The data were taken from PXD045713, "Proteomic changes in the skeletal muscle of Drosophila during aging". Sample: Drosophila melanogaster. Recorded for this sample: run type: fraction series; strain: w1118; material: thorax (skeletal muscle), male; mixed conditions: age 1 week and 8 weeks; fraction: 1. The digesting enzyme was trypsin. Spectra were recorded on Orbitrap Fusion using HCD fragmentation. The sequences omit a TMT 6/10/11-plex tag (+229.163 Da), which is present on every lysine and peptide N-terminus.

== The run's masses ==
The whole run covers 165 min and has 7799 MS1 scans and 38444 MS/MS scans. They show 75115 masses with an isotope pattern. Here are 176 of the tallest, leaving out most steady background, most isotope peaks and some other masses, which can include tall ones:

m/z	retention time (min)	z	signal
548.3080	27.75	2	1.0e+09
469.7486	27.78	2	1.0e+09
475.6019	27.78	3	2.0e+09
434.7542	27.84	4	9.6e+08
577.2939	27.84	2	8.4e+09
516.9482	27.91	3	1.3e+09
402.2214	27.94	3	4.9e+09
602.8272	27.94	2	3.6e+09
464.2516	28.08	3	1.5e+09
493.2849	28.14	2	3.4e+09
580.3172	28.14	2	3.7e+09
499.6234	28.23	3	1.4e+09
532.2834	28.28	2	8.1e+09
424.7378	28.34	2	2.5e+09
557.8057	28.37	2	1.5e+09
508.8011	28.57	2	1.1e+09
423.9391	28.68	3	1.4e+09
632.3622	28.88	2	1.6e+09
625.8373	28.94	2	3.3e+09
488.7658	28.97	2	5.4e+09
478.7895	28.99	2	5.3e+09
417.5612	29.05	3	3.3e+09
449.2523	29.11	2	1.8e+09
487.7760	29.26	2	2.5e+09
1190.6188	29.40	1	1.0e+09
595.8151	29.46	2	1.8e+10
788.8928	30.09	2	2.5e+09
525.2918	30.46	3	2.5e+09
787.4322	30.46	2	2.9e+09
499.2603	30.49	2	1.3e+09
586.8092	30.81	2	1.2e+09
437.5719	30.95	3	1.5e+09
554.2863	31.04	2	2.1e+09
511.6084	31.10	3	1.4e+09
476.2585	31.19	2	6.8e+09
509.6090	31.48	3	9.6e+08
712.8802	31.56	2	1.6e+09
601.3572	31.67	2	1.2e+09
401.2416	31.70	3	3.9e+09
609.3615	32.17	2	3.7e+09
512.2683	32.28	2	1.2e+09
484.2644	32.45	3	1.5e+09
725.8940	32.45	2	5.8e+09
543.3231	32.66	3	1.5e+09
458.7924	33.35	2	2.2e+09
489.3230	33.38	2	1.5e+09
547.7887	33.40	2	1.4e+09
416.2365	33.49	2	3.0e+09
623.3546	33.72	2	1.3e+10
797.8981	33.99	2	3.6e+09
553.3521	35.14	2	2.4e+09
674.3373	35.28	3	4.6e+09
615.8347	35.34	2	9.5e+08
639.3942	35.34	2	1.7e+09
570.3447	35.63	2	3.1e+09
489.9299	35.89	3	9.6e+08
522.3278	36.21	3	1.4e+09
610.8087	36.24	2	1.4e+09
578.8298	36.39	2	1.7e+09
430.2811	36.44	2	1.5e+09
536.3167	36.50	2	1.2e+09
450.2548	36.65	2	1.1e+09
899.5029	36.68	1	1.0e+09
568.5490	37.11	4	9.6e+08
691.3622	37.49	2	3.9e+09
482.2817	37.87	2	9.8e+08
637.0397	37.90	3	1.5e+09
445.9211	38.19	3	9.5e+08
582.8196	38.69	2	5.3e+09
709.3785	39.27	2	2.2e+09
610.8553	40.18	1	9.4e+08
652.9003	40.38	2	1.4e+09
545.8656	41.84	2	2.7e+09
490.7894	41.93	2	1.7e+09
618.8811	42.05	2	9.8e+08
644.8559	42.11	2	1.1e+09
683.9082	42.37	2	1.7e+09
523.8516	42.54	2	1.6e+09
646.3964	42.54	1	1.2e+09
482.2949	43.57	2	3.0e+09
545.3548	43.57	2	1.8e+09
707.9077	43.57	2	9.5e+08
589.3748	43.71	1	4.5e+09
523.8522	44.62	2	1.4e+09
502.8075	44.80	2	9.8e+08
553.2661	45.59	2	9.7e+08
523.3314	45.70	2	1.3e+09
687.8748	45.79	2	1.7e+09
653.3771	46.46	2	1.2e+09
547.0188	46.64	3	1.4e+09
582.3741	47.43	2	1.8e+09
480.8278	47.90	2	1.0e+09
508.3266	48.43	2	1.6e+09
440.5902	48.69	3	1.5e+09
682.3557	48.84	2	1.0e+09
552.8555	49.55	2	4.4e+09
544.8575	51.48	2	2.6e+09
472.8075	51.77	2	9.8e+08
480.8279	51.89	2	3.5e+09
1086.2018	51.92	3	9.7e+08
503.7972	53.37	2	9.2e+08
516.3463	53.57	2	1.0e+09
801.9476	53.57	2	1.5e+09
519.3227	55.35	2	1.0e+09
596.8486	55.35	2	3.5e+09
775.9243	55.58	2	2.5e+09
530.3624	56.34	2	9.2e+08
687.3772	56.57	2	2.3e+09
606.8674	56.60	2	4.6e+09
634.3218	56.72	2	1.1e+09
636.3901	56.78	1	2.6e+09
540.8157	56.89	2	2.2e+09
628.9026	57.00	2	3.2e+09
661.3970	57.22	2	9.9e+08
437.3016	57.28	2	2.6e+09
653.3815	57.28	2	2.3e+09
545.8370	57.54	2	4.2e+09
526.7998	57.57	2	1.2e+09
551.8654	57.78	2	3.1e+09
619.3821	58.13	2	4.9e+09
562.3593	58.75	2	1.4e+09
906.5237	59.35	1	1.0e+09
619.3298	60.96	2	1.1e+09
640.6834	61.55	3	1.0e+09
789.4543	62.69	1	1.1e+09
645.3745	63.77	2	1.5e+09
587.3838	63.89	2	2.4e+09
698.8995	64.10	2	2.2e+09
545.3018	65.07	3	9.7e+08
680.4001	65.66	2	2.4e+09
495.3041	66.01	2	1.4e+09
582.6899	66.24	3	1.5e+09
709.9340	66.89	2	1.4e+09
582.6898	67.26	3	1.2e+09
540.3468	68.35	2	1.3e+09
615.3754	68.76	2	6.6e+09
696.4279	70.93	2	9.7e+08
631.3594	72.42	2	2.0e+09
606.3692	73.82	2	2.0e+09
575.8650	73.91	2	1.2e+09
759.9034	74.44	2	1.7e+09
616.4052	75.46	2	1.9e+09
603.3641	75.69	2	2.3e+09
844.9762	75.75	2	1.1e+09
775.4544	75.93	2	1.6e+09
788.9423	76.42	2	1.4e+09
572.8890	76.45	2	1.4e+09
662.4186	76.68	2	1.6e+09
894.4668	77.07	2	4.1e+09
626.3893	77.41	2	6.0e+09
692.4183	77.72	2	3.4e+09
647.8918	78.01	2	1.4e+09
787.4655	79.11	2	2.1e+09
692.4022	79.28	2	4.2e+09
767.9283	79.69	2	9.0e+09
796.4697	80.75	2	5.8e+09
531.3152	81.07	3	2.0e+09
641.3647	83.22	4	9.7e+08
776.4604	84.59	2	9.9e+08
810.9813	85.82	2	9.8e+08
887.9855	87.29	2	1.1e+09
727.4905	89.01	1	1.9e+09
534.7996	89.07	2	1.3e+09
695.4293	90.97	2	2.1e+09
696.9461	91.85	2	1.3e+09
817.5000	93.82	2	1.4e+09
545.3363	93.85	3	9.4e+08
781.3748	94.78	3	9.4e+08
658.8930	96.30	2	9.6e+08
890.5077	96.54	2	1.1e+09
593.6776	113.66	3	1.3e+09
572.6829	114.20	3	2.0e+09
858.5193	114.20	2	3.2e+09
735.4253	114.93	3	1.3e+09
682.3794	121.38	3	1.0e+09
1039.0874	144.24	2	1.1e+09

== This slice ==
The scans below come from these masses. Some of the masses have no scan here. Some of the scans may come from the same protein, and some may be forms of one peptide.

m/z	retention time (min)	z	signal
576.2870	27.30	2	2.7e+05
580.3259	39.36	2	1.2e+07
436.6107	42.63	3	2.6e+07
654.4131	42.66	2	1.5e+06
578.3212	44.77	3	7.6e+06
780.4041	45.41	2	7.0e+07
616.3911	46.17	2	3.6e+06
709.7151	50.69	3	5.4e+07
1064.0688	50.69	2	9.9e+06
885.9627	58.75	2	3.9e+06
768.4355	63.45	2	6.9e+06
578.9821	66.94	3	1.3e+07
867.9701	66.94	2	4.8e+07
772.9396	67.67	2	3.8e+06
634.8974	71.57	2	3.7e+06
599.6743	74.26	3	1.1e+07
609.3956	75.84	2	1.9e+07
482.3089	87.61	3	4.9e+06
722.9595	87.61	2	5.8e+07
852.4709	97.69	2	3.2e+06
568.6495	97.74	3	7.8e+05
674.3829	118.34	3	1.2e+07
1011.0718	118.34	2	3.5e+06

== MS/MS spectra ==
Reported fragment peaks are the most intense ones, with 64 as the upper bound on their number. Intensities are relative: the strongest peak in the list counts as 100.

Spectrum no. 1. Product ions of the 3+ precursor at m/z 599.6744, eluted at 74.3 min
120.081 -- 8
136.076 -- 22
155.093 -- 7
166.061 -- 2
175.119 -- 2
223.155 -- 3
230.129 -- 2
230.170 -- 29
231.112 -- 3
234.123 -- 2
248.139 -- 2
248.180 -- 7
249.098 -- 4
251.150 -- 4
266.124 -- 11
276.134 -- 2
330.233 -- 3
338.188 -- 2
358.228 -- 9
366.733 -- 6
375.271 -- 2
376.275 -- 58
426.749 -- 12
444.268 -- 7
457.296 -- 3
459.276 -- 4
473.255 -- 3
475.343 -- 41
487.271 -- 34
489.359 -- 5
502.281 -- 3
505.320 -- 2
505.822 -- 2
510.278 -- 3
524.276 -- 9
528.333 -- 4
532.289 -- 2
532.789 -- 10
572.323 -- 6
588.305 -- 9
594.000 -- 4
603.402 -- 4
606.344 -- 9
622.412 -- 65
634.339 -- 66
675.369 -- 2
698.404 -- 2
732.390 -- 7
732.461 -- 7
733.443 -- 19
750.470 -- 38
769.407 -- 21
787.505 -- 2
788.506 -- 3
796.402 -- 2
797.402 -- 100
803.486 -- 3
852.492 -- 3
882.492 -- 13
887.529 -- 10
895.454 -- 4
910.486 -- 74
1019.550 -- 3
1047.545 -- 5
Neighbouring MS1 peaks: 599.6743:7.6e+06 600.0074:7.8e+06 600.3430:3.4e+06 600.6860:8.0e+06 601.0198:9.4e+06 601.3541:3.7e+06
Assigned peaks: y1 +K at 376.275, y2 +V at 475.343, y3 +F at 622.412, y4 +Q at 750.470, y5 +H at 887.529, y5 2+ at 444.268, b1 +Q at 358.228, b2 +E at 487.271, b3 +F at 634.339, b4 +Y at 797.402, b5 +L at 910.486, b6 +H at 1047.545, b6 2+ at 524.276, b7 2+ +Q at 588.305, y4-H2O at 732.461, y4-NH3 at 733.443, a1 at 330.233, a2 at 459.276, a3 at 606.344, a4 at 769.407, a5 at 882.492, a6 at 1019.550, prec-NH3 3+ at 594.000, internal LH-CO at 223.155, internal QF-CO at 248.139, internal LH at 251.150, internal HQ at 266.124, internal QF at 276.134, imm. F at 120.081, imm. Y at 136.076, whole tag at 230.170
Hits:
1. QEFYLHQFVK, 99%
Protein: alpha-glucosidase (Mal-A5, Q5U124)

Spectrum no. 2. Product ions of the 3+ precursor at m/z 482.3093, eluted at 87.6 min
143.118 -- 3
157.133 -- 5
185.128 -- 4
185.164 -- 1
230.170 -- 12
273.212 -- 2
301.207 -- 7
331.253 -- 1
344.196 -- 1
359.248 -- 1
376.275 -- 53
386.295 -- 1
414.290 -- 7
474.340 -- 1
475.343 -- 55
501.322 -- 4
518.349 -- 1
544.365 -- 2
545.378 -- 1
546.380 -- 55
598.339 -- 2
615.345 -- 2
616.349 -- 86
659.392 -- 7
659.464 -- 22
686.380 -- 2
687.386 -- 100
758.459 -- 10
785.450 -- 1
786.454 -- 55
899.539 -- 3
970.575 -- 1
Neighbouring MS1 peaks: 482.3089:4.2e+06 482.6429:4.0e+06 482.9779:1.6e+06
Assigned peaks: y1 +K at 376.275, y2 +V at 475.343, y3 +A at 546.380, y4 +L at 659.464, b1 +A at 301.207, b2 +L at 414.290, b3 +S at 501.322, b4 +D at 616.349, b5 +A at 687.386, b6 +V at 786.454, b7 +L at 899.539, b8 +A at 970.575, y1-NH3 at 359.248, b4-H2O at 598.339, a1 at 273.212, a2 at 386.295, a5 at 659.392, a6 at 758.459, internal LA-CO at 157.133, internal LA at 185.128, whole tag at 230.170
Hits:
1. ALSDAVLAVK, 99%
Protein: alpha-glucosidase (Mal-A5, Q5U124)

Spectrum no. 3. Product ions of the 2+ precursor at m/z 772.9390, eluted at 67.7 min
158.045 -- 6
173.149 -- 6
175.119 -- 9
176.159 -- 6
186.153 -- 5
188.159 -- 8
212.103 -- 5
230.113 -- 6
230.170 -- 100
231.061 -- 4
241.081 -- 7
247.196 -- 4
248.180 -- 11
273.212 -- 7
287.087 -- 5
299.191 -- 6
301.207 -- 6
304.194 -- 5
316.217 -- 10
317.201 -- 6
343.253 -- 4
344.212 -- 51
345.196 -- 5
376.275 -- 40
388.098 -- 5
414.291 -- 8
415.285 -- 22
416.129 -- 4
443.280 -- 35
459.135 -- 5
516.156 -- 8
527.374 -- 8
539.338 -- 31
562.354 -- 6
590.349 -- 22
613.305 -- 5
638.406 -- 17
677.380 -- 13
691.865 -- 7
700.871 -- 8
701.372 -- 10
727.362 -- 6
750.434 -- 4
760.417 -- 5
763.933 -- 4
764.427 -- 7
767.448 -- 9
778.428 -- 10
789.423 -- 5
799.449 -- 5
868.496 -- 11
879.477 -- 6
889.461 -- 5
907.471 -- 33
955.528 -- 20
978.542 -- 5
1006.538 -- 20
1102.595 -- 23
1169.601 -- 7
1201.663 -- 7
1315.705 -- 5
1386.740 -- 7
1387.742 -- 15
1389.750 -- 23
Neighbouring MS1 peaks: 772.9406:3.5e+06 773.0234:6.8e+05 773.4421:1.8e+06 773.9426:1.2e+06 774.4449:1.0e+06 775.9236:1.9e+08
Assigned peaks: y1 +K at 376.275, y2 +Y at 539.338, y3 +V at 638.406, y4 +E at 767.448, y5 +T at 868.496, y6 +S at 955.528, y7 +F at 1102.595, y8 +V at 1201.663, b1 +N at 344.212, b2 +V at 443.280, b3 +F at 590.349, b4 +S at 677.380, b5 +T at 778.428, b6 +E at 907.471, b7 +V at 1006.538, b8 +Y at 1169.601, b5-H2O at 760.417, b6-H2O at 889.461, a1 at 316.217, a2 at 415.285, a3 at 562.354, a5 at 750.434, a6 at 879.477, a7 at 978.542, prec-H2O 2+ at 763.933, prec-NH3 2+ at 764.427, whole tag at 230.170
Hits:
1. NVFSTEVYK, 99%
Protein: Emei (emei, Q9VTF5)

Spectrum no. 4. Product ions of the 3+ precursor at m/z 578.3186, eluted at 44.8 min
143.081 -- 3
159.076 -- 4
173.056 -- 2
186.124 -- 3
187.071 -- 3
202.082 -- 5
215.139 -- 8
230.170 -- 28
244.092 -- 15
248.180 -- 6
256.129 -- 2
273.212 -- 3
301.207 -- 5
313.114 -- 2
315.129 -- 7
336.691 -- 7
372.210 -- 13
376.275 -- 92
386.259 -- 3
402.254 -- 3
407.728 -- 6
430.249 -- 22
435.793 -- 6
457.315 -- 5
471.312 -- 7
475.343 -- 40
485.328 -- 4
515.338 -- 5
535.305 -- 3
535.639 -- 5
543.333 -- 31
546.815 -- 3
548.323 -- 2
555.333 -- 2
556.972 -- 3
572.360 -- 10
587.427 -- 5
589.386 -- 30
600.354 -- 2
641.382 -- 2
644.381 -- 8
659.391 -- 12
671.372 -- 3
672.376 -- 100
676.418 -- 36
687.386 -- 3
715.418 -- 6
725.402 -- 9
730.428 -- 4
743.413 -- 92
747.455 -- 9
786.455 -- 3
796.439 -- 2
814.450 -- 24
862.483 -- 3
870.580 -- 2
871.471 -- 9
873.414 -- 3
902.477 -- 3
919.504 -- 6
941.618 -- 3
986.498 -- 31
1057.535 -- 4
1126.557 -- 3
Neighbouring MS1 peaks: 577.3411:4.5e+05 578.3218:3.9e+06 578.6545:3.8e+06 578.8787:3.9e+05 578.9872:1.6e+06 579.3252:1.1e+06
Assigned peaks: y1 +K at 376.275, y2 +V at 475.343, y3 +N at 589.386, y4 +S at 676.418, y5 +A at 747.455, y6 +D at 862.483, y7 +G at 919.504, b1 +A at 301.207, b2 +E at 430.249, b3 +L at 543.333, b4 +E at 672.376, b5 +A at 743.413, b6 +A at 814.450, b7 +G at 871.471, b8 +D at 986.498, b9 +A at 1057.535, y3-NH3 at 572.360, y4-NH3 at 659.391, y5-NH3 at 730.428, y7-NH3 at 902.477, b5-H2O at 725.402, b6-H2O at 796.439, b10-H2O at 1126.557, a1 at 273.212, a2 at 402.254, a3 at 515.338, a4 at 644.381, a5 at 715.418, a6 at 786.455, internal AA at 143.081, internal AS at 159.076, internal GD at 173.056, internal DA at 187.071, internal SN at 202.082, internal AGD at 244.092, internal AAGD at 315.129, whole tag at 230.170
Hits:
1. AELEAAGDASNVK, 99%
Protein: GH01188p (Dmel\CG5886, Q9VBL3)

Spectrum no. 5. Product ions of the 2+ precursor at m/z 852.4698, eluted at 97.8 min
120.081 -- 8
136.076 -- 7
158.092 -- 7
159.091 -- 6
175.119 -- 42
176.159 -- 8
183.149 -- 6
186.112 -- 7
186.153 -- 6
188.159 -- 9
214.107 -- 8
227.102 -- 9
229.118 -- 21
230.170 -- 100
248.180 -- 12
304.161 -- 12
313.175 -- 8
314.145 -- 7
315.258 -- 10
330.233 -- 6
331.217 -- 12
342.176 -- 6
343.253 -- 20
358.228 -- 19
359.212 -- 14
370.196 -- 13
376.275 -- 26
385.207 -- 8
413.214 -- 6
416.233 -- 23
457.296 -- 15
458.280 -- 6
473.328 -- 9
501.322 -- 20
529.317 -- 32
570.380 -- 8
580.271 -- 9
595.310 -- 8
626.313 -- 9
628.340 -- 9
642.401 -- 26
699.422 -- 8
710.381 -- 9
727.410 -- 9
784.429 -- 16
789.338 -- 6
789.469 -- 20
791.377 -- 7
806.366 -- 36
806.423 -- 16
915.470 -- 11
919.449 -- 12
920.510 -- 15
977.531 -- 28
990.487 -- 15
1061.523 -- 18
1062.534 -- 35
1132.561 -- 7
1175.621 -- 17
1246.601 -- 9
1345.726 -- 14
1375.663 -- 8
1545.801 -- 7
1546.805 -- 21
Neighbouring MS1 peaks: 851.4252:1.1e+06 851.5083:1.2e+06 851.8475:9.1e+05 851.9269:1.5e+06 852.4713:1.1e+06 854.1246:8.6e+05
Assigned peaks: y1 +R at 175.119, y7 at 727.410, y8 +G at 784.429, y9 +M at 915.470, y10 +F at 1062.534, y11 +I at 1175.621, b1 +E at 359.212, b2 +G at 416.233, b3 +I at 529.317, b4 +I at 642.401, b5 +F at 789.469, b6 +M at 920.510, b7 +G at 977.531, y1-NH3 at 158.092, y7-NH3 at 710.381, a1 at 331.217, a3 at 501.322, imm. F at 120.081, whole tag at 230.170
Hits:
1. EGIIFMGPPSSAIR, 99%
Protein: GM14617p (Mccc1, Q9V9T5)

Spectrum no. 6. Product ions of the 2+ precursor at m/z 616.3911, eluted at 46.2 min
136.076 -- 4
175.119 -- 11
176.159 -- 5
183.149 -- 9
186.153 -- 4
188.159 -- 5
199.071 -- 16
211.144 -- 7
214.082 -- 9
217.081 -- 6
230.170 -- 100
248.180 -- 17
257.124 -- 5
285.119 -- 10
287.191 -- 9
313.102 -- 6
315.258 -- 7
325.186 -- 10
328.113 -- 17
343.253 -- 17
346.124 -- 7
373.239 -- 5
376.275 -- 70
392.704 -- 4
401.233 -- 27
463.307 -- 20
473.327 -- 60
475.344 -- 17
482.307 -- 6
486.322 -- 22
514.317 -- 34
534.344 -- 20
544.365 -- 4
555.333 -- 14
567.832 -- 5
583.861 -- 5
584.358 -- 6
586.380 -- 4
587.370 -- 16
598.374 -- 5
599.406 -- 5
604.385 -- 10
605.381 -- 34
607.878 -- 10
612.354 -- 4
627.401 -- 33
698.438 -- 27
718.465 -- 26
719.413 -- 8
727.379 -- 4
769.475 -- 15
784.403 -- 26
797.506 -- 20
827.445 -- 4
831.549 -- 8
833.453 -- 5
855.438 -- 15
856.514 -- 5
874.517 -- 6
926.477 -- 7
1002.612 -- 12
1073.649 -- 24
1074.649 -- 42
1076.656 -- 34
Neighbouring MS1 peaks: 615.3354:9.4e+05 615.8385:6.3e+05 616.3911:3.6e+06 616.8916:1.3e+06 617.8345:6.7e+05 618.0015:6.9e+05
Assigned peaks: y1 +K at 376.275, y2 +S at 463.307, y3 +A at 534.344, y4 +A at 605.381, y5 +I at 718.465, y6 +I at 831.549, b1 +G at 287.191, b2 +N at 401.233, b3 +I at 514.317, b4 +I at 627.401, b5 +A at 698.438, b6 +A at 769.475, b7 +S at 856.514, y4-H2O at 587.370, a2 at 373.239, a3 at 486.322, a4 at 599.406, prec-NH3 2+ at 607.878, whole tag at 230.170
Hits:
1. GNIIAASK, 99%
Protein: LIM domain-containing protein jub (jub, Q9VY77)

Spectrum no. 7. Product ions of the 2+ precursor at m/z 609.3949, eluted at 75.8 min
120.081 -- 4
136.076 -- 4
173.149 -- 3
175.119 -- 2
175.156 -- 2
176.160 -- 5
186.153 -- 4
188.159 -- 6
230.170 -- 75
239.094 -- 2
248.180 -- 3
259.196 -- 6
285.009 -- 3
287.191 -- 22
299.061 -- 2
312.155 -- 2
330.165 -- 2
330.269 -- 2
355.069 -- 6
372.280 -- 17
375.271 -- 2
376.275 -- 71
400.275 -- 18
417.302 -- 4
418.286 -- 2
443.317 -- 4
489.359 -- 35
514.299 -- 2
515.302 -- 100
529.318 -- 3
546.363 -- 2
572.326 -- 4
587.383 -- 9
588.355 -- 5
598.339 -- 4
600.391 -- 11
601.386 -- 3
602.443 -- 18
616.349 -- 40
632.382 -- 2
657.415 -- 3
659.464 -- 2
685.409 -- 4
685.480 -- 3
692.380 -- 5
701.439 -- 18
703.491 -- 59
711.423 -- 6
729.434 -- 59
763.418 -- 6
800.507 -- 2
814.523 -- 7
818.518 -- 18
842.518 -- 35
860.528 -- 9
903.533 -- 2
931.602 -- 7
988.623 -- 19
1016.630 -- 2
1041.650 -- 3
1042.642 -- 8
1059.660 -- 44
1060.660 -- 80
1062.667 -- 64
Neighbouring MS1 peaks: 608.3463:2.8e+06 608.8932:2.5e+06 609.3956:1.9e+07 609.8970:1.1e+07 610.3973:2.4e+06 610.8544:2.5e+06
Assigned peaks: y1 +K at 376.275, y2 +I at 489.359, y3 +L at 602.443, y4 +T at 703.491, y5 +D at 818.518, y6 +L at 931.602, b1 +G at 287.191, b2 +L at 400.275, b3 +D at 515.302, b4 +T at 616.349, b5 +L at 729.434, b6 +I at 842.518, y4-H2O at 685.480, y5-H2O at 800.507, b4-H2O at 598.339, b5-H2O at 711.423, a1 at 259.196, a2 at 372.280, a4 at 588.355, a5 at 701.439, a6 at 814.523, prec-H2O 2+ at 600.391, internal LDT-H2O at 312.155, internal LDT at 330.165, whole tag at 230.170
Hits:
1. GLDTLIK, 99%
Protein: RE62284p (Ced-12, Q8MS15)

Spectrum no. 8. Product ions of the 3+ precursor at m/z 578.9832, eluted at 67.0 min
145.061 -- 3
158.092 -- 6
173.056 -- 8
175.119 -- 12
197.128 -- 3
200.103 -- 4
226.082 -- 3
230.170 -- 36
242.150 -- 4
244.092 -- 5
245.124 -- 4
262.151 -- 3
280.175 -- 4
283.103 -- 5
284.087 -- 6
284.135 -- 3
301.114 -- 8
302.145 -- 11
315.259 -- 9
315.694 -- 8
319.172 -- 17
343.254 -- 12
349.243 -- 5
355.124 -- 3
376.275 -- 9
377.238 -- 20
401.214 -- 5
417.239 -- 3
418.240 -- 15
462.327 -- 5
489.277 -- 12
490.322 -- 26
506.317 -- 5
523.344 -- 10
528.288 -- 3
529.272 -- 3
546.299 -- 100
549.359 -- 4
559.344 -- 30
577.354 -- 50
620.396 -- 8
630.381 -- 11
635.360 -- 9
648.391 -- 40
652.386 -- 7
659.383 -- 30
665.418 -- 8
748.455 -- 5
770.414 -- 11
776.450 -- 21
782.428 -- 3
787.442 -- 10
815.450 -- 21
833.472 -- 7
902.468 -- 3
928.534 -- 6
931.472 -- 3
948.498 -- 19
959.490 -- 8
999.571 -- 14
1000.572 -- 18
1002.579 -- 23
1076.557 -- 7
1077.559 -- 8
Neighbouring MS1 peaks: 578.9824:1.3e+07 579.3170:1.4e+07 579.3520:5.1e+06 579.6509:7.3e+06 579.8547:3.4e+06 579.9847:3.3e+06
Assigned peaks: y1 +R at 175.119, y2 +S at 262.151, y3 +G at 319.172, y4 +V at 418.240, y5 +A at 489.277, y6 +G at 546.299, y7 +L at 659.383, y8 +Q at 787.442, y9 +D at 902.468, y10 +G at 959.490, b1 +F at 377.238, b2 +L at 490.322, b3 +S at 577.354, b4 +A at 648.391, b5 +Q at 776.450, b6 +G at 833.472, b7 +D at 948.498, b8 +Q at 1076.557, y1-NH3 at 158.092, y2-NH3 at 245.124, y3-NH3 at 302.145, y4-NH3 at 401.214, y6-H2O at 528.288, y6-NH3 at 529.272, y8-NH3 at 770.414, b3-H2O at 559.344, b4-H2O at 630.381, b7-NH3 at 931.472, a1 at 349.243, a2 at 462.327, a3 at 549.359, a4 at 620.396, a5 at 748.455, internal GS at 145.061, internal GD at 173.056, internal AQ at 200.103, internal QL at 242.150, internal DQ at 244.092, internal QGD at 301.114, whole tag at 230.170, b8 13C at 1077.559
Hits:
1. FLSAQGDQLGAVGSR, 99%
Protein: GM14617p (Mccc1, Q9V9T5)

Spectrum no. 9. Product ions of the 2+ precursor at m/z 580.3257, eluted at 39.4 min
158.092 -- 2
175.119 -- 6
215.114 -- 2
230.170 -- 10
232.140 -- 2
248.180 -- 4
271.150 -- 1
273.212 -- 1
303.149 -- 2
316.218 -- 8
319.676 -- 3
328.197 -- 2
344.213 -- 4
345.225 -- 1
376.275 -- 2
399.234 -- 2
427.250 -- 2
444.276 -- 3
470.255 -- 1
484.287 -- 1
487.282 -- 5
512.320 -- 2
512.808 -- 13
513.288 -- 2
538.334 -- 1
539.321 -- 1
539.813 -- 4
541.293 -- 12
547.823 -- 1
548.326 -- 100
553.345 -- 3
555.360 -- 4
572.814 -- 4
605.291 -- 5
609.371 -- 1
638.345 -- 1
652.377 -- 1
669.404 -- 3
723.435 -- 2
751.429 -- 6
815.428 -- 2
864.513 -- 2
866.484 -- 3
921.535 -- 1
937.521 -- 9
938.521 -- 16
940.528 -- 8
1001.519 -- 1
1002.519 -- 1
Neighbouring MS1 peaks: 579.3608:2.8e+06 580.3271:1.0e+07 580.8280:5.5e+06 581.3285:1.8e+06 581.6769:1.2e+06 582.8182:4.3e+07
Assigned peaks: y1 +R at 175.119, y2 +G at 232.140, y3 +L at 345.225, y5 +PL at 555.360, y6 +N at 669.404, b1 +N at 344.213, b3 +M[+15.9949]N at 605.291, b5 +PL at 815.428, y1-NH3 at 158.092, y2-NH3 at 215.114, y3-NH3 at 328.197, y5-NH3 at 538.334, y6-NH3 at 652.377, b2-CH4SO at 427.250, b3-CH4SO at 541.293, b4-CH4SO at 638.345, b5-CH4SO at 751.429, b6-CH4SO at 864.513, b7-CH4SO at 921.535, a1 at 316.218, prec-CH4SO 2+ at 548.326, whole tag at 230.170
Hits:
1. NM[+15.9949]NPLLGR, 99%
Protein: Sideroflexin-1-3 (Sfxn1-3, Q9VN13)

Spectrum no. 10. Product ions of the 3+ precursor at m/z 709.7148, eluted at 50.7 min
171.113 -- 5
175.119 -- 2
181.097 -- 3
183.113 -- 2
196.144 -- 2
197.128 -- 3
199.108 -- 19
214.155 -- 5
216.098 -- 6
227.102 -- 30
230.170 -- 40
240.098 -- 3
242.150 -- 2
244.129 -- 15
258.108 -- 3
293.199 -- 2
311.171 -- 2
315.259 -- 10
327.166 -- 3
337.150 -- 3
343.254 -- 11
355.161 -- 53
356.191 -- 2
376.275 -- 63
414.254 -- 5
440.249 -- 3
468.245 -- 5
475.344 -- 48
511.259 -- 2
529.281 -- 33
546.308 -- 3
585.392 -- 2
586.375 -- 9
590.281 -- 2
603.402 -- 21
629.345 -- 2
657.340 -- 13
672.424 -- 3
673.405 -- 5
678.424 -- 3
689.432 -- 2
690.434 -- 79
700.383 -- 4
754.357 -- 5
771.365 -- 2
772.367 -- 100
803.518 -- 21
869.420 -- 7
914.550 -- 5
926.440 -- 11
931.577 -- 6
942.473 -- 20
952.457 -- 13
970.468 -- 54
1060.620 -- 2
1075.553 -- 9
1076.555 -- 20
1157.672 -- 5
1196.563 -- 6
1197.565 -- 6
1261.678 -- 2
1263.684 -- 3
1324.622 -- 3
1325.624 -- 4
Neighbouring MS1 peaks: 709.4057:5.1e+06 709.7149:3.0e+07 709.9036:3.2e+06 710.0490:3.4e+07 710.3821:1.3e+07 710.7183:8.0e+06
Assigned peaks: y1 +K at 376.275, y2 +V at 475.344, y3 +Q at 603.402, y4 +S at 690.434, y5 +I at 803.518, y6 +Q at 931.577, y7 +E at 1060.620, y8 +P at 1157.672, b2 +PS at 414.254, b3 +D at 529.281, b4 +Q at 657.340, b5 +D at 772.367, b6 +P at 869.420, b7 +T at 970.468, b9 +PE at 1196.563, b10 +Q at 1324.622, y3-H2O at 585.392, y3-NH3 at 586.375, y4-H2O at 672.424, y4-NH3 at 673.405, y6-NH3 at 914.550, b5-H2O at 754.357, b7-H2O at 952.457, a4 at 629.345, a7 at 942.473, internal PT-CO at 171.113, internal PT-H2O at 181.097, internal PT at 199.108, internal QI-CO at 214.155, internal SQ at 216.098, internal PE at 227.102, internal EQ-H2O at 240.098, internal QI at 242.150, internal EQ at 258.108, internal PEQ-H2O at 337.150, internal PEQ at 355.161, internal PEQI at 468.245, whole tag at 230.170, b9 13C at 1197.565, b10 13C at 1325.624
Hits:
1. PSDQDPTPEQISQVK, 99%
Protein: AT29938p (CG32407, Q8T8U3)

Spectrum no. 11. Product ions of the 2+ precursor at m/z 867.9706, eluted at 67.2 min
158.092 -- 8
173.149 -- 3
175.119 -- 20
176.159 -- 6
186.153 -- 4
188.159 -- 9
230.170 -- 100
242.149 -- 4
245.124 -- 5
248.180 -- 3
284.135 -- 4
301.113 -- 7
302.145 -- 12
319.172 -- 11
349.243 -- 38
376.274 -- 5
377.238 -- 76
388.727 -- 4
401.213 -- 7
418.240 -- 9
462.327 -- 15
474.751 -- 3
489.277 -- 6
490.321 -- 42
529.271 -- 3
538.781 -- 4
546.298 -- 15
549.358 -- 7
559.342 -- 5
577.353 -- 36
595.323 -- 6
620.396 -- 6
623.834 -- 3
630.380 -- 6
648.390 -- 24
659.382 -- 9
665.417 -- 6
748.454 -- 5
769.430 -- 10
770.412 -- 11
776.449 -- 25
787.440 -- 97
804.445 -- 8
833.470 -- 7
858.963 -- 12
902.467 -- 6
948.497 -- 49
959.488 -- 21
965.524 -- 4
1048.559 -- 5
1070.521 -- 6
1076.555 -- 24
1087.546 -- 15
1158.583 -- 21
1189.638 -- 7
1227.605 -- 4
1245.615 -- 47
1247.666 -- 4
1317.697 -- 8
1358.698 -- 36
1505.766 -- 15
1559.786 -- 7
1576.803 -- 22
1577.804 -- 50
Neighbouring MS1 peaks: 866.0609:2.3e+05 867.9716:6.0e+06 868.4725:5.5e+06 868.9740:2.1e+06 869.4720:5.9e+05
Same neutral mass as scan 8, in a different charge state and at about the same time. Shared peaks include scan 8's y3, y4, y5, y6, y7, y8, y9 and y10.
Assigned peaks: y1 +R at 175.119, y3 +GS at 319.172, y4 +V at 418.240, y5 +A at 489.277, y6 +G at 546.298, y7 +L at 659.382, y8 +Q at 787.440, y9 +D at 902.467, y10 +G at 959.488, y11 +Q at 1087.546, y12 +A at 1158.583, y13 +S at 1245.615, y14 +L at 1358.698, b1 +F at 377.238, b2 +L at 490.321, b3 +S at 577.353, b4 +A at 648.390, b5 +Q at 776.449, b6 +G at 833.470, b7 +D at 948.497, b8 +Q at 1076.555, b9 +L at 1189.638, b11 +GA at 1317.697, y1-NH3 at 158.092, y2-NH3 at 245.124, y3-NH3 at 302.145, y4-NH3 at 401.213, y6-NH3 at 529.271, y8-H2O at 769.430, y8-NH3 at 770.412, y11-NH3 at 1070.521, y13-H2O at 1227.605, b3-H2O at 559.342, b4-H2O at 630.380, a1 at 349.243, a2 at 462.327, a3 at 549.358, a4 at 620.396, a5 at 748.454, a8 at 1048.559, prec-H2O 2+ at 858.963, internal QL at 242.149, internal QGD at 301.113, whole tag at 230.170
Hits:
1. FLSAQGDQLGAVGSR, 99%
Protein: GM14617p (Mccc1, Q9V9T5)

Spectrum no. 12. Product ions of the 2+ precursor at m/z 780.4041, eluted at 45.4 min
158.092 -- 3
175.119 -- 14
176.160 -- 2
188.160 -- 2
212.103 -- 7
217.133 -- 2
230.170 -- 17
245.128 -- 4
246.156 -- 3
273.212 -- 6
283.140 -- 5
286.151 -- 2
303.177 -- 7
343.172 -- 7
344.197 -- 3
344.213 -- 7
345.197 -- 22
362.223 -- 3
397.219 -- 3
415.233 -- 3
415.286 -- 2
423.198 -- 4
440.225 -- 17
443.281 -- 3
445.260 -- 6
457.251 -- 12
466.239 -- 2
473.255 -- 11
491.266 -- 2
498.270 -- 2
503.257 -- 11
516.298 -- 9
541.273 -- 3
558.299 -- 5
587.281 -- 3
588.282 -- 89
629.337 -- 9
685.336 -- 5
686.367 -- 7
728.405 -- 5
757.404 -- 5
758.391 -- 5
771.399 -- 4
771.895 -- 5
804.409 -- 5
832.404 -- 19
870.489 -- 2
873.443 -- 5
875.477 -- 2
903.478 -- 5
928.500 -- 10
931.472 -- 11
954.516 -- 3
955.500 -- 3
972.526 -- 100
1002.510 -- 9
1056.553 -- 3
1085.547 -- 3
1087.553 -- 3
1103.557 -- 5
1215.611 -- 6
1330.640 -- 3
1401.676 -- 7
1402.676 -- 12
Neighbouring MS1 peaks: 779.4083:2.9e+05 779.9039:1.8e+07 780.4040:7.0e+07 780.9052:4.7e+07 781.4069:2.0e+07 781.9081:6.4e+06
Assigned peaks: y1 +R at 175.119, y2 +A at 246.156, y4 +PN at 457.251, y5 +T at 558.299, y6 +A at 629.337, y7 +V at 728.405, y8 +F at 875.477, y9 +P at 972.526, y10 +D at 1087.553, y11 +Q at 1215.611, b1 +D at 345.197, b2 +Q at 473.255, b3 +D at 588.282, b4 +P at 685.336, b5 +F at 832.404, b6 +V at 931.472, b7 +A at 1002.510, b8 +T at 1103.557, y1-NH3 at 158.092, y3-NH3 at 343.172, y4-NH3 at 440.225, y5-NH3 at 541.273, y9-H2O at 954.516, y9-NH3 at 955.500, b8-H2O at 1085.547, a2 at 445.260, a5 at 804.409, a6 at 903.478, prec-H2O 2+ at 771.399, prec-NH3 2+ at 771.895, internal PN at 212.103, internal PF-CO at 217.133, internal PF at 245.128, internal PNA at 283.140, internal PFV at 344.197, internal PFVA at 415.233, whole tag at 230.170
Hits:
1. DQDPFVATPNAR, 99%
Protein: GM14617p (Mccc1, Q9V9T5)
Probably co-isolated: NVQDAIADAEQR, charge 2, m/z 779.90; its peaks: y2 at 303.177, b2 at 443.281, y4 at 503.257, b4 at 686.367, b5 at 757.404, b6 at 870.489, y8 at 873.443, b8 at 1056.553

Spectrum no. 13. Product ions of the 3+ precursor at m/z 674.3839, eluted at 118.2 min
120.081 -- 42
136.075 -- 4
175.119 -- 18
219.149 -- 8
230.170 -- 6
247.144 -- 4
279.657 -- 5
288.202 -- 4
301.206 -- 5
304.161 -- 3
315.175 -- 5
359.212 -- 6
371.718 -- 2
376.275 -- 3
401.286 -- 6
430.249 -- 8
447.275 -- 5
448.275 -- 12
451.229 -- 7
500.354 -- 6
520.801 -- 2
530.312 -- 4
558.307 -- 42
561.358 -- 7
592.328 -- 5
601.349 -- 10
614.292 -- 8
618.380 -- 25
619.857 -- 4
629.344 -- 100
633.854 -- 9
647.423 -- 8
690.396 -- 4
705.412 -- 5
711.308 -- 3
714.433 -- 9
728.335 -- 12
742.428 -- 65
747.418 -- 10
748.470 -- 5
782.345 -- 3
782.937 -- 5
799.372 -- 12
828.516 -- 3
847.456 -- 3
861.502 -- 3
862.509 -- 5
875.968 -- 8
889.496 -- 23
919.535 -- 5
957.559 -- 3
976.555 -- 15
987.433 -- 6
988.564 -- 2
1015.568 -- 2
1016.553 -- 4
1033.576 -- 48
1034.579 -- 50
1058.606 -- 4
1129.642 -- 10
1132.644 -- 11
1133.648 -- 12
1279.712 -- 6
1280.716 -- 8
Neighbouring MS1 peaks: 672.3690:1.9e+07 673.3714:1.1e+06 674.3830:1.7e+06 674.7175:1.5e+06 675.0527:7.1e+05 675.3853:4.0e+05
Assigned peaks: y1 +R at 175.119, y2 +L at 288.202, y3 +L at 401.286, y4 +V at 500.354, y5 +F at 647.423, y6 +T at 748.470, y7 +N at 862.509, y8 +G at 919.535, y9 +G at 976.555, y10 +G at 1033.576, y11 +V at 1132.644, y12 +F at 1279.712, b1 +E at 359.212, b2 +A at 430.249, b3 +Q at 558.307, b4 +A at 629.344, b5 +I at 742.428, b6 +F at 889.496, b7 +V at 988.564, y10-H2O at 1015.568, y10-NH3 at 1016.553, a3 at 530.312, a4 at 601.349, a5 at 714.433, a6 at 861.502, internal FV-CO at 219.149, internal FV at 247.144, imm. F at 120.081, whole tag at 230.170, y10 13C at 1034.579, y11 13C at 1133.648, y12 13C at 1280.716
Hits:
1. EAQAIFVGGGNTFVLLR, 99%
Protein: Probable alpha-aspartyl dipeptidase (CG2200, Q9VYH3)

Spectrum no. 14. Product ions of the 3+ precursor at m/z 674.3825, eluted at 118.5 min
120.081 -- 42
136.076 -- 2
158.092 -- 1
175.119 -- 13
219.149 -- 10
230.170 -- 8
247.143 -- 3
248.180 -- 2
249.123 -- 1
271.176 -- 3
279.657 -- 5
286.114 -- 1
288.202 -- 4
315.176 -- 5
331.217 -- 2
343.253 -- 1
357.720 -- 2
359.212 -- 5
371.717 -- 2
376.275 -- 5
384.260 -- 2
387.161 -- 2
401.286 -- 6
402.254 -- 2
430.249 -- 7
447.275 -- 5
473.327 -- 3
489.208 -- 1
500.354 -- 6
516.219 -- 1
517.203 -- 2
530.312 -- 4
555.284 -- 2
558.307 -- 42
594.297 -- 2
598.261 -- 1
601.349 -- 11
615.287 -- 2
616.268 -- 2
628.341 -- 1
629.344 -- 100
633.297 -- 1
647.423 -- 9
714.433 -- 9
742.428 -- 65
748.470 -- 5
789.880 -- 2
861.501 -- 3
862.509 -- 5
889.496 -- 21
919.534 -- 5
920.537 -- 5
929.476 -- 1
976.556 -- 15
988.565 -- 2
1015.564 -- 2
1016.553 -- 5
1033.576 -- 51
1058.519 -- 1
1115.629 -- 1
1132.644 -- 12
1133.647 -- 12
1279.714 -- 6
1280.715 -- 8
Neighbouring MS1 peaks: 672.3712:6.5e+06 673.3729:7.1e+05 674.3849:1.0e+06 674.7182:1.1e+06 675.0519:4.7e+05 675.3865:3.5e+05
The same precursor as scan 13 and at about the same time. Recurring here: that scan's y5, y6, y7, y8, y9, y10, y11 and y12.
Assigned peaks: y1 +R at 175.119, y2 +L at 288.202, y3 +L at 401.286, y4 +V at 500.354, y5 +F at 647.423, y6 +T at 748.470, y7 +N at 862.509, y8 +G at 919.534, y9 +G at 976.556, y10 +G at 1033.576, y11 +V at 1132.644, y12 +F at 1279.714, b1 +E at 359.212, b2 +A at 430.249, b3 +Q at 558.307, b4 +A at 629.344, b5 +I at 742.428, b6 +F at 889.496, b7 +V at 988.565, y1-NH3 at 158.092, y2-NH3 at 271.176, y3-NH3 at 384.260, y10-H2O at 1015.564, y10-NH3 at 1016.553, a1 at 331.217, a2 at 402.254, a3 at 530.312, a4 at 601.349, a5 at 714.433, a6 at 861.501, internal FV-CO at 219.149, internal FV at 247.143, internal TF at 249.123, internal GGGN at 286.114, imm. F at 120.081, whole tag at 230.170, y8 13C at 920.537, y11 13C at 1133.647, y12 13C at 1280.715
Hits:
1. EAQAIFVGGGNTFVLLR, 99%
Protein: Probable alpha-aspartyl dipeptidase (CG2200, Q9VYH3)

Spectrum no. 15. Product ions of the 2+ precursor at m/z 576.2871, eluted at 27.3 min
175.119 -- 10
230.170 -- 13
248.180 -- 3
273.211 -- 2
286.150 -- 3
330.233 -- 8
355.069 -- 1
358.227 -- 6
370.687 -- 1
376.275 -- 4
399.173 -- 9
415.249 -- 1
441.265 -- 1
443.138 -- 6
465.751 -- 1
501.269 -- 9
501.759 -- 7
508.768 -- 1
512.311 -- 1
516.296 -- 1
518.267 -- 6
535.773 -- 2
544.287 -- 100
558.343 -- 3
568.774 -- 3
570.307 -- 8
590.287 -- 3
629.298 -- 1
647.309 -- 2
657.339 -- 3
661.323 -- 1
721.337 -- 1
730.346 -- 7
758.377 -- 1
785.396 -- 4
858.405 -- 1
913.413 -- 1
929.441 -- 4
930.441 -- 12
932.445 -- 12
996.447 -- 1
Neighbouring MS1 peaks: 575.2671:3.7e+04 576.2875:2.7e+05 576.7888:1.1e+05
Assigned peaks: y1 +R at 175.119, y4 +SQQ at 518.267, y5 +E at 647.309, b1 +Q at 358.227, b4 +M[+15.9949]ES at 721.337, y2-NH3 at 286.150, y5-H2O at 629.298, y6-CH4SO at 730.346, b2-CH4SO at 441.265, b3-CH4SO at 570.307, b4-CH4SO at 657.339, b5-CH4SO at 785.396, a1 at 330.233, prec-CH4SO 2+ at 544.287, whole tag at 230.170
Hits:
1. QM[+15.9949]ESQQR, 90%
Protein: GH01188p (Dmel\CG5886, Q9VBL3)

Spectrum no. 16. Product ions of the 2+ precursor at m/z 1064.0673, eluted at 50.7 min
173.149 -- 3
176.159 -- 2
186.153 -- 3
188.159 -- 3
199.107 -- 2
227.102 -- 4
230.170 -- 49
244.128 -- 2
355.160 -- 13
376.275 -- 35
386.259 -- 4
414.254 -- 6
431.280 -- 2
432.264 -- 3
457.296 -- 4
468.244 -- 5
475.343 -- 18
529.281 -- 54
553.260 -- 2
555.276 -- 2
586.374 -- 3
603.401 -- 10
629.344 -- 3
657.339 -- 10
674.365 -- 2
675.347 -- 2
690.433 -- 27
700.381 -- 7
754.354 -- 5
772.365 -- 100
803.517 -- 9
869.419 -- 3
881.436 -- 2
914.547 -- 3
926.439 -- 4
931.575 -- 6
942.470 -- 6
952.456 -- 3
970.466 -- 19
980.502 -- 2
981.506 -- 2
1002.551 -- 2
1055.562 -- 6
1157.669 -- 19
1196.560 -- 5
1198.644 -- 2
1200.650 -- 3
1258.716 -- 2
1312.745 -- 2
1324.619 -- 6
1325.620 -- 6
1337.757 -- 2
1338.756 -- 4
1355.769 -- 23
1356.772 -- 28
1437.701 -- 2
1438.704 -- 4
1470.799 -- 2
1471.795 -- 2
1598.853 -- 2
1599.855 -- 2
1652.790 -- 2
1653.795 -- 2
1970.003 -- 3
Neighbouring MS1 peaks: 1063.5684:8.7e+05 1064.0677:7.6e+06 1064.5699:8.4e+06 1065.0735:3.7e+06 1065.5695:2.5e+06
Same neutral mass as scan 10, at another charge and at about the same time. The peaks in common include that scan's b10, y1, y2, y3, y4, y5, y6 and y8.
Assigned peaks: y1 +K at 376.275, y2 +V at 475.343, y3 +Q at 603.401, y4 +S at 690.433, y5 +I at 803.517, y6 +Q at 931.575, y8 +PE at 1157.669, y9 +T at 1258.716, y10 +P at 1355.769, y11 +D at 1470.799, y12 +Q at 1598.853, b2 +PS at 414.254, b3 +D at 529.281, b4 +Q at 657.339, b5 +D at 772.365, b6 +P at 869.419, b7 +T at 970.466, b9 +PE at 1196.560, b10 +Q at 1324.619, b11 +I at 1437.701, b13 +SQ at 1652.790, y3-NH3 at 586.374, y6-NH3 at 914.547, y10-H2O at 1337.757, b5-H2O at 754.354, b7-H2O at 952.456, a2 at 386.259, a4 at 629.344, a7 at 942.470, prec-NH3 2+ at 1055.562, internal PT at 199.107, internal PE at 227.102, internal PEQ at 355.160, internal PEQI at 468.244, internal PTPEQ at 553.260, internal PEQIS at 555.276, whole tag at 230.170, b10 13C at 1325.620, y10 13C at 1356.772, y11 13C at 1471.795, y12 13C at 1599.855, b13 13C at 1653.795
Hits:
1. PSDQDPTPEQISQVK, 99%
Protein: AT29938p (CG32407, Q8T8U3)

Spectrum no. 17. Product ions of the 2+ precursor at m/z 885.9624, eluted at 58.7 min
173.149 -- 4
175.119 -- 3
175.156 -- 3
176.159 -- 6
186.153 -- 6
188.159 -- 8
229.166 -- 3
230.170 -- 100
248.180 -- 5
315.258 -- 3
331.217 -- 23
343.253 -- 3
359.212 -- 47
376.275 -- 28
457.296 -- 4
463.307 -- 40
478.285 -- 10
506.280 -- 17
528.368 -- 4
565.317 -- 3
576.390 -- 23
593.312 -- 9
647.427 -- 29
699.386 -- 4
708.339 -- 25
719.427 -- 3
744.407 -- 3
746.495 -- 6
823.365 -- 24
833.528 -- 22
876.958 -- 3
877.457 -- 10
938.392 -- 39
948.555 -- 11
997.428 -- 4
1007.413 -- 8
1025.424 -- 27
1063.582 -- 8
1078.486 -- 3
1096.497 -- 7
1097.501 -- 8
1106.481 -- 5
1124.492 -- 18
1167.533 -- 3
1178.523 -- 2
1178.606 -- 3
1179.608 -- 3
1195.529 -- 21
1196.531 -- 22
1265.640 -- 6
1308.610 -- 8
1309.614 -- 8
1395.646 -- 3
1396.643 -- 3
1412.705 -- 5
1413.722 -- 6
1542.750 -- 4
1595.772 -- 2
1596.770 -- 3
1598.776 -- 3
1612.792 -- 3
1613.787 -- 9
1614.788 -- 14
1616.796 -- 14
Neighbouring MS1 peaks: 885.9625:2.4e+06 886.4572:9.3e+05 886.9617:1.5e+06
Assigned peaks: y1 +K at 376.275, y2 +S at 463.307, y3 +L at 576.390, y4 +A at 647.427, y5 +V at 746.495, y6 +S at 833.528, y7 +D at 948.555, y8 +D at 1063.582, y9 +D at 1178.606, y10 +S at 1265.640, y11 +F at 1412.705, b1 +E at 359.212, b2 +F at 506.280, b3 +S at 593.312, b4 +D at 708.339, b5 +D at 823.365, b6 +D at 938.392, b7 +S at 1025.424, b8 +V at 1124.492, b9 +A at 1195.529, b10 +L at 1308.610, b11 +S at 1395.646, b7-H2O at 1007.413, b8-H2O at 1106.481, a1 at 331.217, a2 at 478.285, a3 at 565.317, a7 at 997.428, a8 at 1096.497, a9 at 1167.533, prec-H2O 2+ at 876.958, whole tag at 230.170, a8 13C at 1097.501, y9 13C at 1179.608, b9 13C at 1196.531, b10 13C at 1309.614, b11 13C at 1396.643
Hits:
1. EFSDDDSVALSK, 99%
Protein: IP12634p (CG3739, Q4V4V1)

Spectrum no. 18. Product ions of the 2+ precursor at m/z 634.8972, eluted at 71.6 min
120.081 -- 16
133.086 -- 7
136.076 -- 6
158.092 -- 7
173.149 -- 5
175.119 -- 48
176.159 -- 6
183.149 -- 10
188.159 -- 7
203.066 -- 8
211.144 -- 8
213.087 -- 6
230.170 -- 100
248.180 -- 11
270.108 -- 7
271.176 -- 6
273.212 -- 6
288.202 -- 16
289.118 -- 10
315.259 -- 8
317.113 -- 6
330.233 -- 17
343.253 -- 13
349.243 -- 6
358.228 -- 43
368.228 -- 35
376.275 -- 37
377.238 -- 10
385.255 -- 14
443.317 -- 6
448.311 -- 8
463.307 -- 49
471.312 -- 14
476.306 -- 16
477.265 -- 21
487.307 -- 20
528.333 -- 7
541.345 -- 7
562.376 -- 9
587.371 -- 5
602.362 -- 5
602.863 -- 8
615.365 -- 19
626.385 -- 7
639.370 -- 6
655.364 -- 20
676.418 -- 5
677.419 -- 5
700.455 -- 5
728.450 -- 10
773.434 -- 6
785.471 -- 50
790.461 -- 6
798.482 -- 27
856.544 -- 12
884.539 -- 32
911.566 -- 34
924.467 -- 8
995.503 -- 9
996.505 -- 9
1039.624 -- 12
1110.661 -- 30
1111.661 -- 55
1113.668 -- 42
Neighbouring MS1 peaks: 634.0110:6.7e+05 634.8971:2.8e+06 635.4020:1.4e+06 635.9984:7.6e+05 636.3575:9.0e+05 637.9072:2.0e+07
Assigned peaks: y1 +R at 175.119, y2 +L at 288.202, y3 +P at 385.255, y5 +GV at 541.345, y5 2+ at 271.176, y8 +GSI at 798.482, y9 +I at 911.566, b1 +Q at 358.228, b2 +I at 471.312, b3 +G at 528.333, b4 +S at 615.365, b5 +I at 728.450, b6 +G at 785.471, b7 +V at 884.539, y1-NH3 at 158.092, y3-NH3 at 368.228, a1 at 330.233, a2 at 443.317, a4 at 587.371, a5 at 700.455, a7 at 856.544, prec-NH3 2+ at 626.385, whole tag at 230.170
Hits:
1. QIGSIGVPLR, 99%
Protein: Rho GTPase activating protein at 19D, isoform D (RhoGAP19D, X2JEI9)

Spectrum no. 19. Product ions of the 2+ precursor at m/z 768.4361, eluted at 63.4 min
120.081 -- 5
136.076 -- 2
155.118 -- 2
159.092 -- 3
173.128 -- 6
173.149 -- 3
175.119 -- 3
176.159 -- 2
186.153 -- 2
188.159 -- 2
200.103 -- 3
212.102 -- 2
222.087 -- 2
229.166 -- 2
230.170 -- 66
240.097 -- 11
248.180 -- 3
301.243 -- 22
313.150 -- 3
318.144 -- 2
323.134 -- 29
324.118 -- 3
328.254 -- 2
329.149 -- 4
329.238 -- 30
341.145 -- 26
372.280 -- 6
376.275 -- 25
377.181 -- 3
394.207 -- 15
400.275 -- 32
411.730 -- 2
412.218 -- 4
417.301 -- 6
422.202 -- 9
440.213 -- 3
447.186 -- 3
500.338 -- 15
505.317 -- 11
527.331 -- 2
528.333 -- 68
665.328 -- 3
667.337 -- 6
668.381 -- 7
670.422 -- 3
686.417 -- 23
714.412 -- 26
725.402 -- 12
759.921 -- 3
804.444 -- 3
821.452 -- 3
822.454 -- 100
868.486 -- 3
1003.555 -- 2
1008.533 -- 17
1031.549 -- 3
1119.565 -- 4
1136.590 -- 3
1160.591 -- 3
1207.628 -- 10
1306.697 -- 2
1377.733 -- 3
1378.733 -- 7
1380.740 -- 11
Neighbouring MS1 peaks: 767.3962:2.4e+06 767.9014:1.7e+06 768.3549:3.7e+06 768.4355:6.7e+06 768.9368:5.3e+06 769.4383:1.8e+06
Assigned peaks: y1 +K at 376.275, y2 +E at 505.317, y3 +Y at 668.381, y4 +G at 725.402, y5 +P at 822.454, y5 2+ at 411.730, y6 +W at 1008.533, y7 +Q at 1136.590, y8 +A at 1207.628, b1 +V at 329.238, b2 +A at 400.275, b3 +Q at 528.333, b4 +W at 714.412, b6 +PG at 868.486, b7 +Y at 1031.549, b8 +E at 1160.591, y5-H2O at 804.444, y7-NH3 at 1119.565, a1 at 301.243, a2 at 372.280, a3 at 500.338, a4 at 686.417, a7 at 1003.555, prec-NH3 2+ at 759.921, internal AQ at 200.103, internal PGY at 318.144, internal PGYE at 447.186, imm. Y at 136.076, imm. W at 159.092, whole tag at 230.170
Hits:
1. VAQWPGYEK, 99%
Protein: GH09761p (Dmel\CG11892, Q7K025)

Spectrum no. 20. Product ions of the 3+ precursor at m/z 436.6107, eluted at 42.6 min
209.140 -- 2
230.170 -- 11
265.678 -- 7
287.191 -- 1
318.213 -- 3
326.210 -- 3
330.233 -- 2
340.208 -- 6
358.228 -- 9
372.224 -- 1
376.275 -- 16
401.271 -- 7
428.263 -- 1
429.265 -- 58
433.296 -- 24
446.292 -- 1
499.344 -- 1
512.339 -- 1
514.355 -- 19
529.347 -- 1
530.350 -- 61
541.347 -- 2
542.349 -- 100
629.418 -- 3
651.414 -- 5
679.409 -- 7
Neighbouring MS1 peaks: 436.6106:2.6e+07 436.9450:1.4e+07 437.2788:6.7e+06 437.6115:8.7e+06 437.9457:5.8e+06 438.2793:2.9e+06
Assigned peaks: y1 +K at 376.275, y2 +G at 433.296, y3 +P at 530.350, y3 2+ at 265.678, y4 +V at 629.418, b1 +G at 287.191, b2 +A at 358.228, b3 +A at 429.265, b4 +L at 542.349, b5 +H at 679.409, b5 2+ at 340.208, y3-H2O at 512.339, a2 at 330.233, a3 at 401.271, a4 at 514.355, a5 at 651.414, whole tag at 230.170
Hits:
1. GAALHVPGK, 99%
Protein: AaRS-interacting multifunctional protein 1 (AIMP1, A1Z7K8)

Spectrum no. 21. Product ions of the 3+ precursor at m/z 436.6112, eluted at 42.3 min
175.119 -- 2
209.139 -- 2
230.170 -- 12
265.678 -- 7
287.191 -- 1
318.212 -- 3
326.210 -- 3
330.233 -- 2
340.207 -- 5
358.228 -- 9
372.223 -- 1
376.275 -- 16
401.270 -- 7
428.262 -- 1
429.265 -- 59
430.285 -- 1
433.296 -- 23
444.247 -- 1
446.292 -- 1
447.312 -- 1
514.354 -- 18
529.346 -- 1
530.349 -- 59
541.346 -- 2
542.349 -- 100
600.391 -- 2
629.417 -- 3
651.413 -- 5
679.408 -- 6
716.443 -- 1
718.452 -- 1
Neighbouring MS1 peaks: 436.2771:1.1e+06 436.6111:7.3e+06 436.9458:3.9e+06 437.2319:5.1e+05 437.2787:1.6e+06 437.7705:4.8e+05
The same precursor as scan 20 and at about the same time. Shared peaks include that scan's b4, b5, b5 2+, y1, y2, y3, y3 2+ and y4.
Assigned peaks: y1 +K at 376.275, y2 +G at 433.296, y3 +P at 530.349, y3 2+ at 265.678, y4 +V at 629.417, b1 +G at 287.191, b2 +A at 358.228, b3 +A at 429.265, b4 +L at 542.349, b5 +H at 679.408, b5 2+ at 340.207, a2 at 330.233, a3 at 401.270, a4 at 514.354, a5 at 651.413, whole tag at 230.170
Hits:
1. GAALHVPGK, 99%
Protein: AaRS-interacting multifunctional protein 1 (AIMP1, A1Z7K8)

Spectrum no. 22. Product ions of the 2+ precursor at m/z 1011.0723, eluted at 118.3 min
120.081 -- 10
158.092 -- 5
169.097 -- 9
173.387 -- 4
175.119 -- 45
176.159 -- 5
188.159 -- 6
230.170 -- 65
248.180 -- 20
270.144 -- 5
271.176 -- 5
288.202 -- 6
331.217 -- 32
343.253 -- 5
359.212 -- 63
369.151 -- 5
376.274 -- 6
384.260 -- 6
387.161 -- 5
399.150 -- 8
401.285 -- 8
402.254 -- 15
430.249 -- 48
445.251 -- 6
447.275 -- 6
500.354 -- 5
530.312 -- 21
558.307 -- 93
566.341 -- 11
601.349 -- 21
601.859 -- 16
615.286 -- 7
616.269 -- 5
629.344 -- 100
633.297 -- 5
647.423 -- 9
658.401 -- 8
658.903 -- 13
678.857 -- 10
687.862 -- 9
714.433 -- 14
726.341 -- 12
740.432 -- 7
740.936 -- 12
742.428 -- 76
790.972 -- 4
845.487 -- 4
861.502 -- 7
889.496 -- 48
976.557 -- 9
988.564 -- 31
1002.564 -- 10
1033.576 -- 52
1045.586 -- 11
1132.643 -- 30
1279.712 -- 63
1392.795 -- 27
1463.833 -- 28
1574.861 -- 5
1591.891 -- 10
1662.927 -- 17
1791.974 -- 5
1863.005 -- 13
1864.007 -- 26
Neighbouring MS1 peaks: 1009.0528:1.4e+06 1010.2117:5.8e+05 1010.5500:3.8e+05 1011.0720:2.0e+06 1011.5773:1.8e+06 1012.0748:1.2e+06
Same neutral mass as scan 13, in a different charge state and at about the same time. Shared peaks include scan 13's y2, y3, y4, y5, y9, y10, y11 and y12.
Assigned peaks: y1 +R at 175.119, y2 +L at 288.202, y3 +L at 401.285, y4 +V at 500.354, y5 +F at 647.423, y9 at 976.557, y10 +G at 1033.576, y11 +V at 1132.643, y12 +F at 1279.712, y13 +I at 1392.795, y14 +A at 1463.833, y15 +Q at 1591.891, y16 +A at 1662.927, b1 +E at 359.212, b2 +A at 430.249, b3 +Q at 558.307, b4 +A at 629.344, b5 +I at 742.428, b6 +F at 889.496, b7 +V at 988.564, b8 +G at 1045.586, y1-NH3 at 158.092, y2-NH3 at 271.176, y3-NH3 at 384.260, y7-NH3 at 845.487, y15-NH3 at 1574.861, a1 at 331.217, a2 at 402.254, a3 at 530.312, a4 at 601.349, a5 at 714.433, a6 at 861.502, prec-NH3 2+ at 1002.564, imm. F at 120.081, whole tag at 230.170
Hits:
1. EAQAIFVGGGNTFVLLR, 99%
Protein: Probable alpha-aspartyl dipeptidase (CG2200, Q9VYH3)

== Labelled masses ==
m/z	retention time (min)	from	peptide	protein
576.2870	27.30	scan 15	QM[+15.9949]ESQQR	GH01188p (Q9VBL3)
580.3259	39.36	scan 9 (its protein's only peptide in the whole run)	NM[+15.9949]NPLLGR	Sfxn1-3 (rests on one peptide)
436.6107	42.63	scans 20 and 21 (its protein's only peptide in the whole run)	GAALHVPGK	AIMP1 (rests on one peptide)
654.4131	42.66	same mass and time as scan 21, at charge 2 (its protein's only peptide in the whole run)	GAALHVPGK	AIMP1 (rests on one peptide)
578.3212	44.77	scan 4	AELEAAGDASNVK	GH01188p (Q9VBL3)
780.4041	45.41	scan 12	DQDPFVATPNAR	Mccc1
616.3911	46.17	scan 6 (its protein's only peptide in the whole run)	GNIIAASK	jub (rests on one peptide)
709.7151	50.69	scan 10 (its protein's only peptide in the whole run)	PSDQDPTPEQISQVK	AT29938p (Q8T8U3) (rests on one peptide)
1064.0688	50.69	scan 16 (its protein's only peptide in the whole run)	PSDQDPTPEQISQVK	AT29938p (Q8T8U3) (rests on one peptide)
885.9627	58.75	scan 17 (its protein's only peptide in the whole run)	EFSDDDSVALSK	IP12634p (Q4V4V1) (rests on one peptide)
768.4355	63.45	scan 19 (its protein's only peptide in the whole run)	VAQWPGYEK	GH09761p (Q7K025) (rests on one peptide)
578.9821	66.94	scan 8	FLSAQGDQLGAVGSR	Mccc1
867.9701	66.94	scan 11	FLSAQGDQLGAVGSR	Mccc1
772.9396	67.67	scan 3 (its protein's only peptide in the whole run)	NVFSTEVYK	emei (rests on one peptide)
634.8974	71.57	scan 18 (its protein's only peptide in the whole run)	QIGSIGVPLR	RhoGAP19D (rests on one peptide)
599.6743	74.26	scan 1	QEFYLHQFVK	Mal-A5
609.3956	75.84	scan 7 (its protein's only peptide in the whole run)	GLDTLIK	Ced-12 (rests on one peptide)
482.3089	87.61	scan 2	ALSDAVLAVK	Mal-A5
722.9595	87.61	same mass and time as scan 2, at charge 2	ALSDAVLAVK	Mal-A5
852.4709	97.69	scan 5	EGIIFMGPPSSAIR	Mccc1
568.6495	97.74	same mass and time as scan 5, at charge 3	EGIIFMGPPSSAIR	Mccc1
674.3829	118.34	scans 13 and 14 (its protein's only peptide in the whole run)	EAQAIFVGGGNTFVLLR	CG2200 (rests on one peptide)
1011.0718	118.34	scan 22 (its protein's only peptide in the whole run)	EAQAIFVGGGNTFVLLR	CG2200 (rests on one peptide)

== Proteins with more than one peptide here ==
- Scans 1 and 2: 2 peptides of alpha-glucosidase (Mal-A5, Q5U124). These scans cover residues 198-207 and 517-526 of its 630 residues.
- Scans 4 and 15: 2 peptides of GH01188p (Dmel\CG5886, Q9VBL3). These scans cover residues 66-72 and 460-472 of its 515 residues.
- Scans 5, 8, 11 and 12: 3 peptides of GM14617p (Mccc1, Q9V9T5). These scans cover residues 123-136, 508-519 and 611-625 of its 698 residues.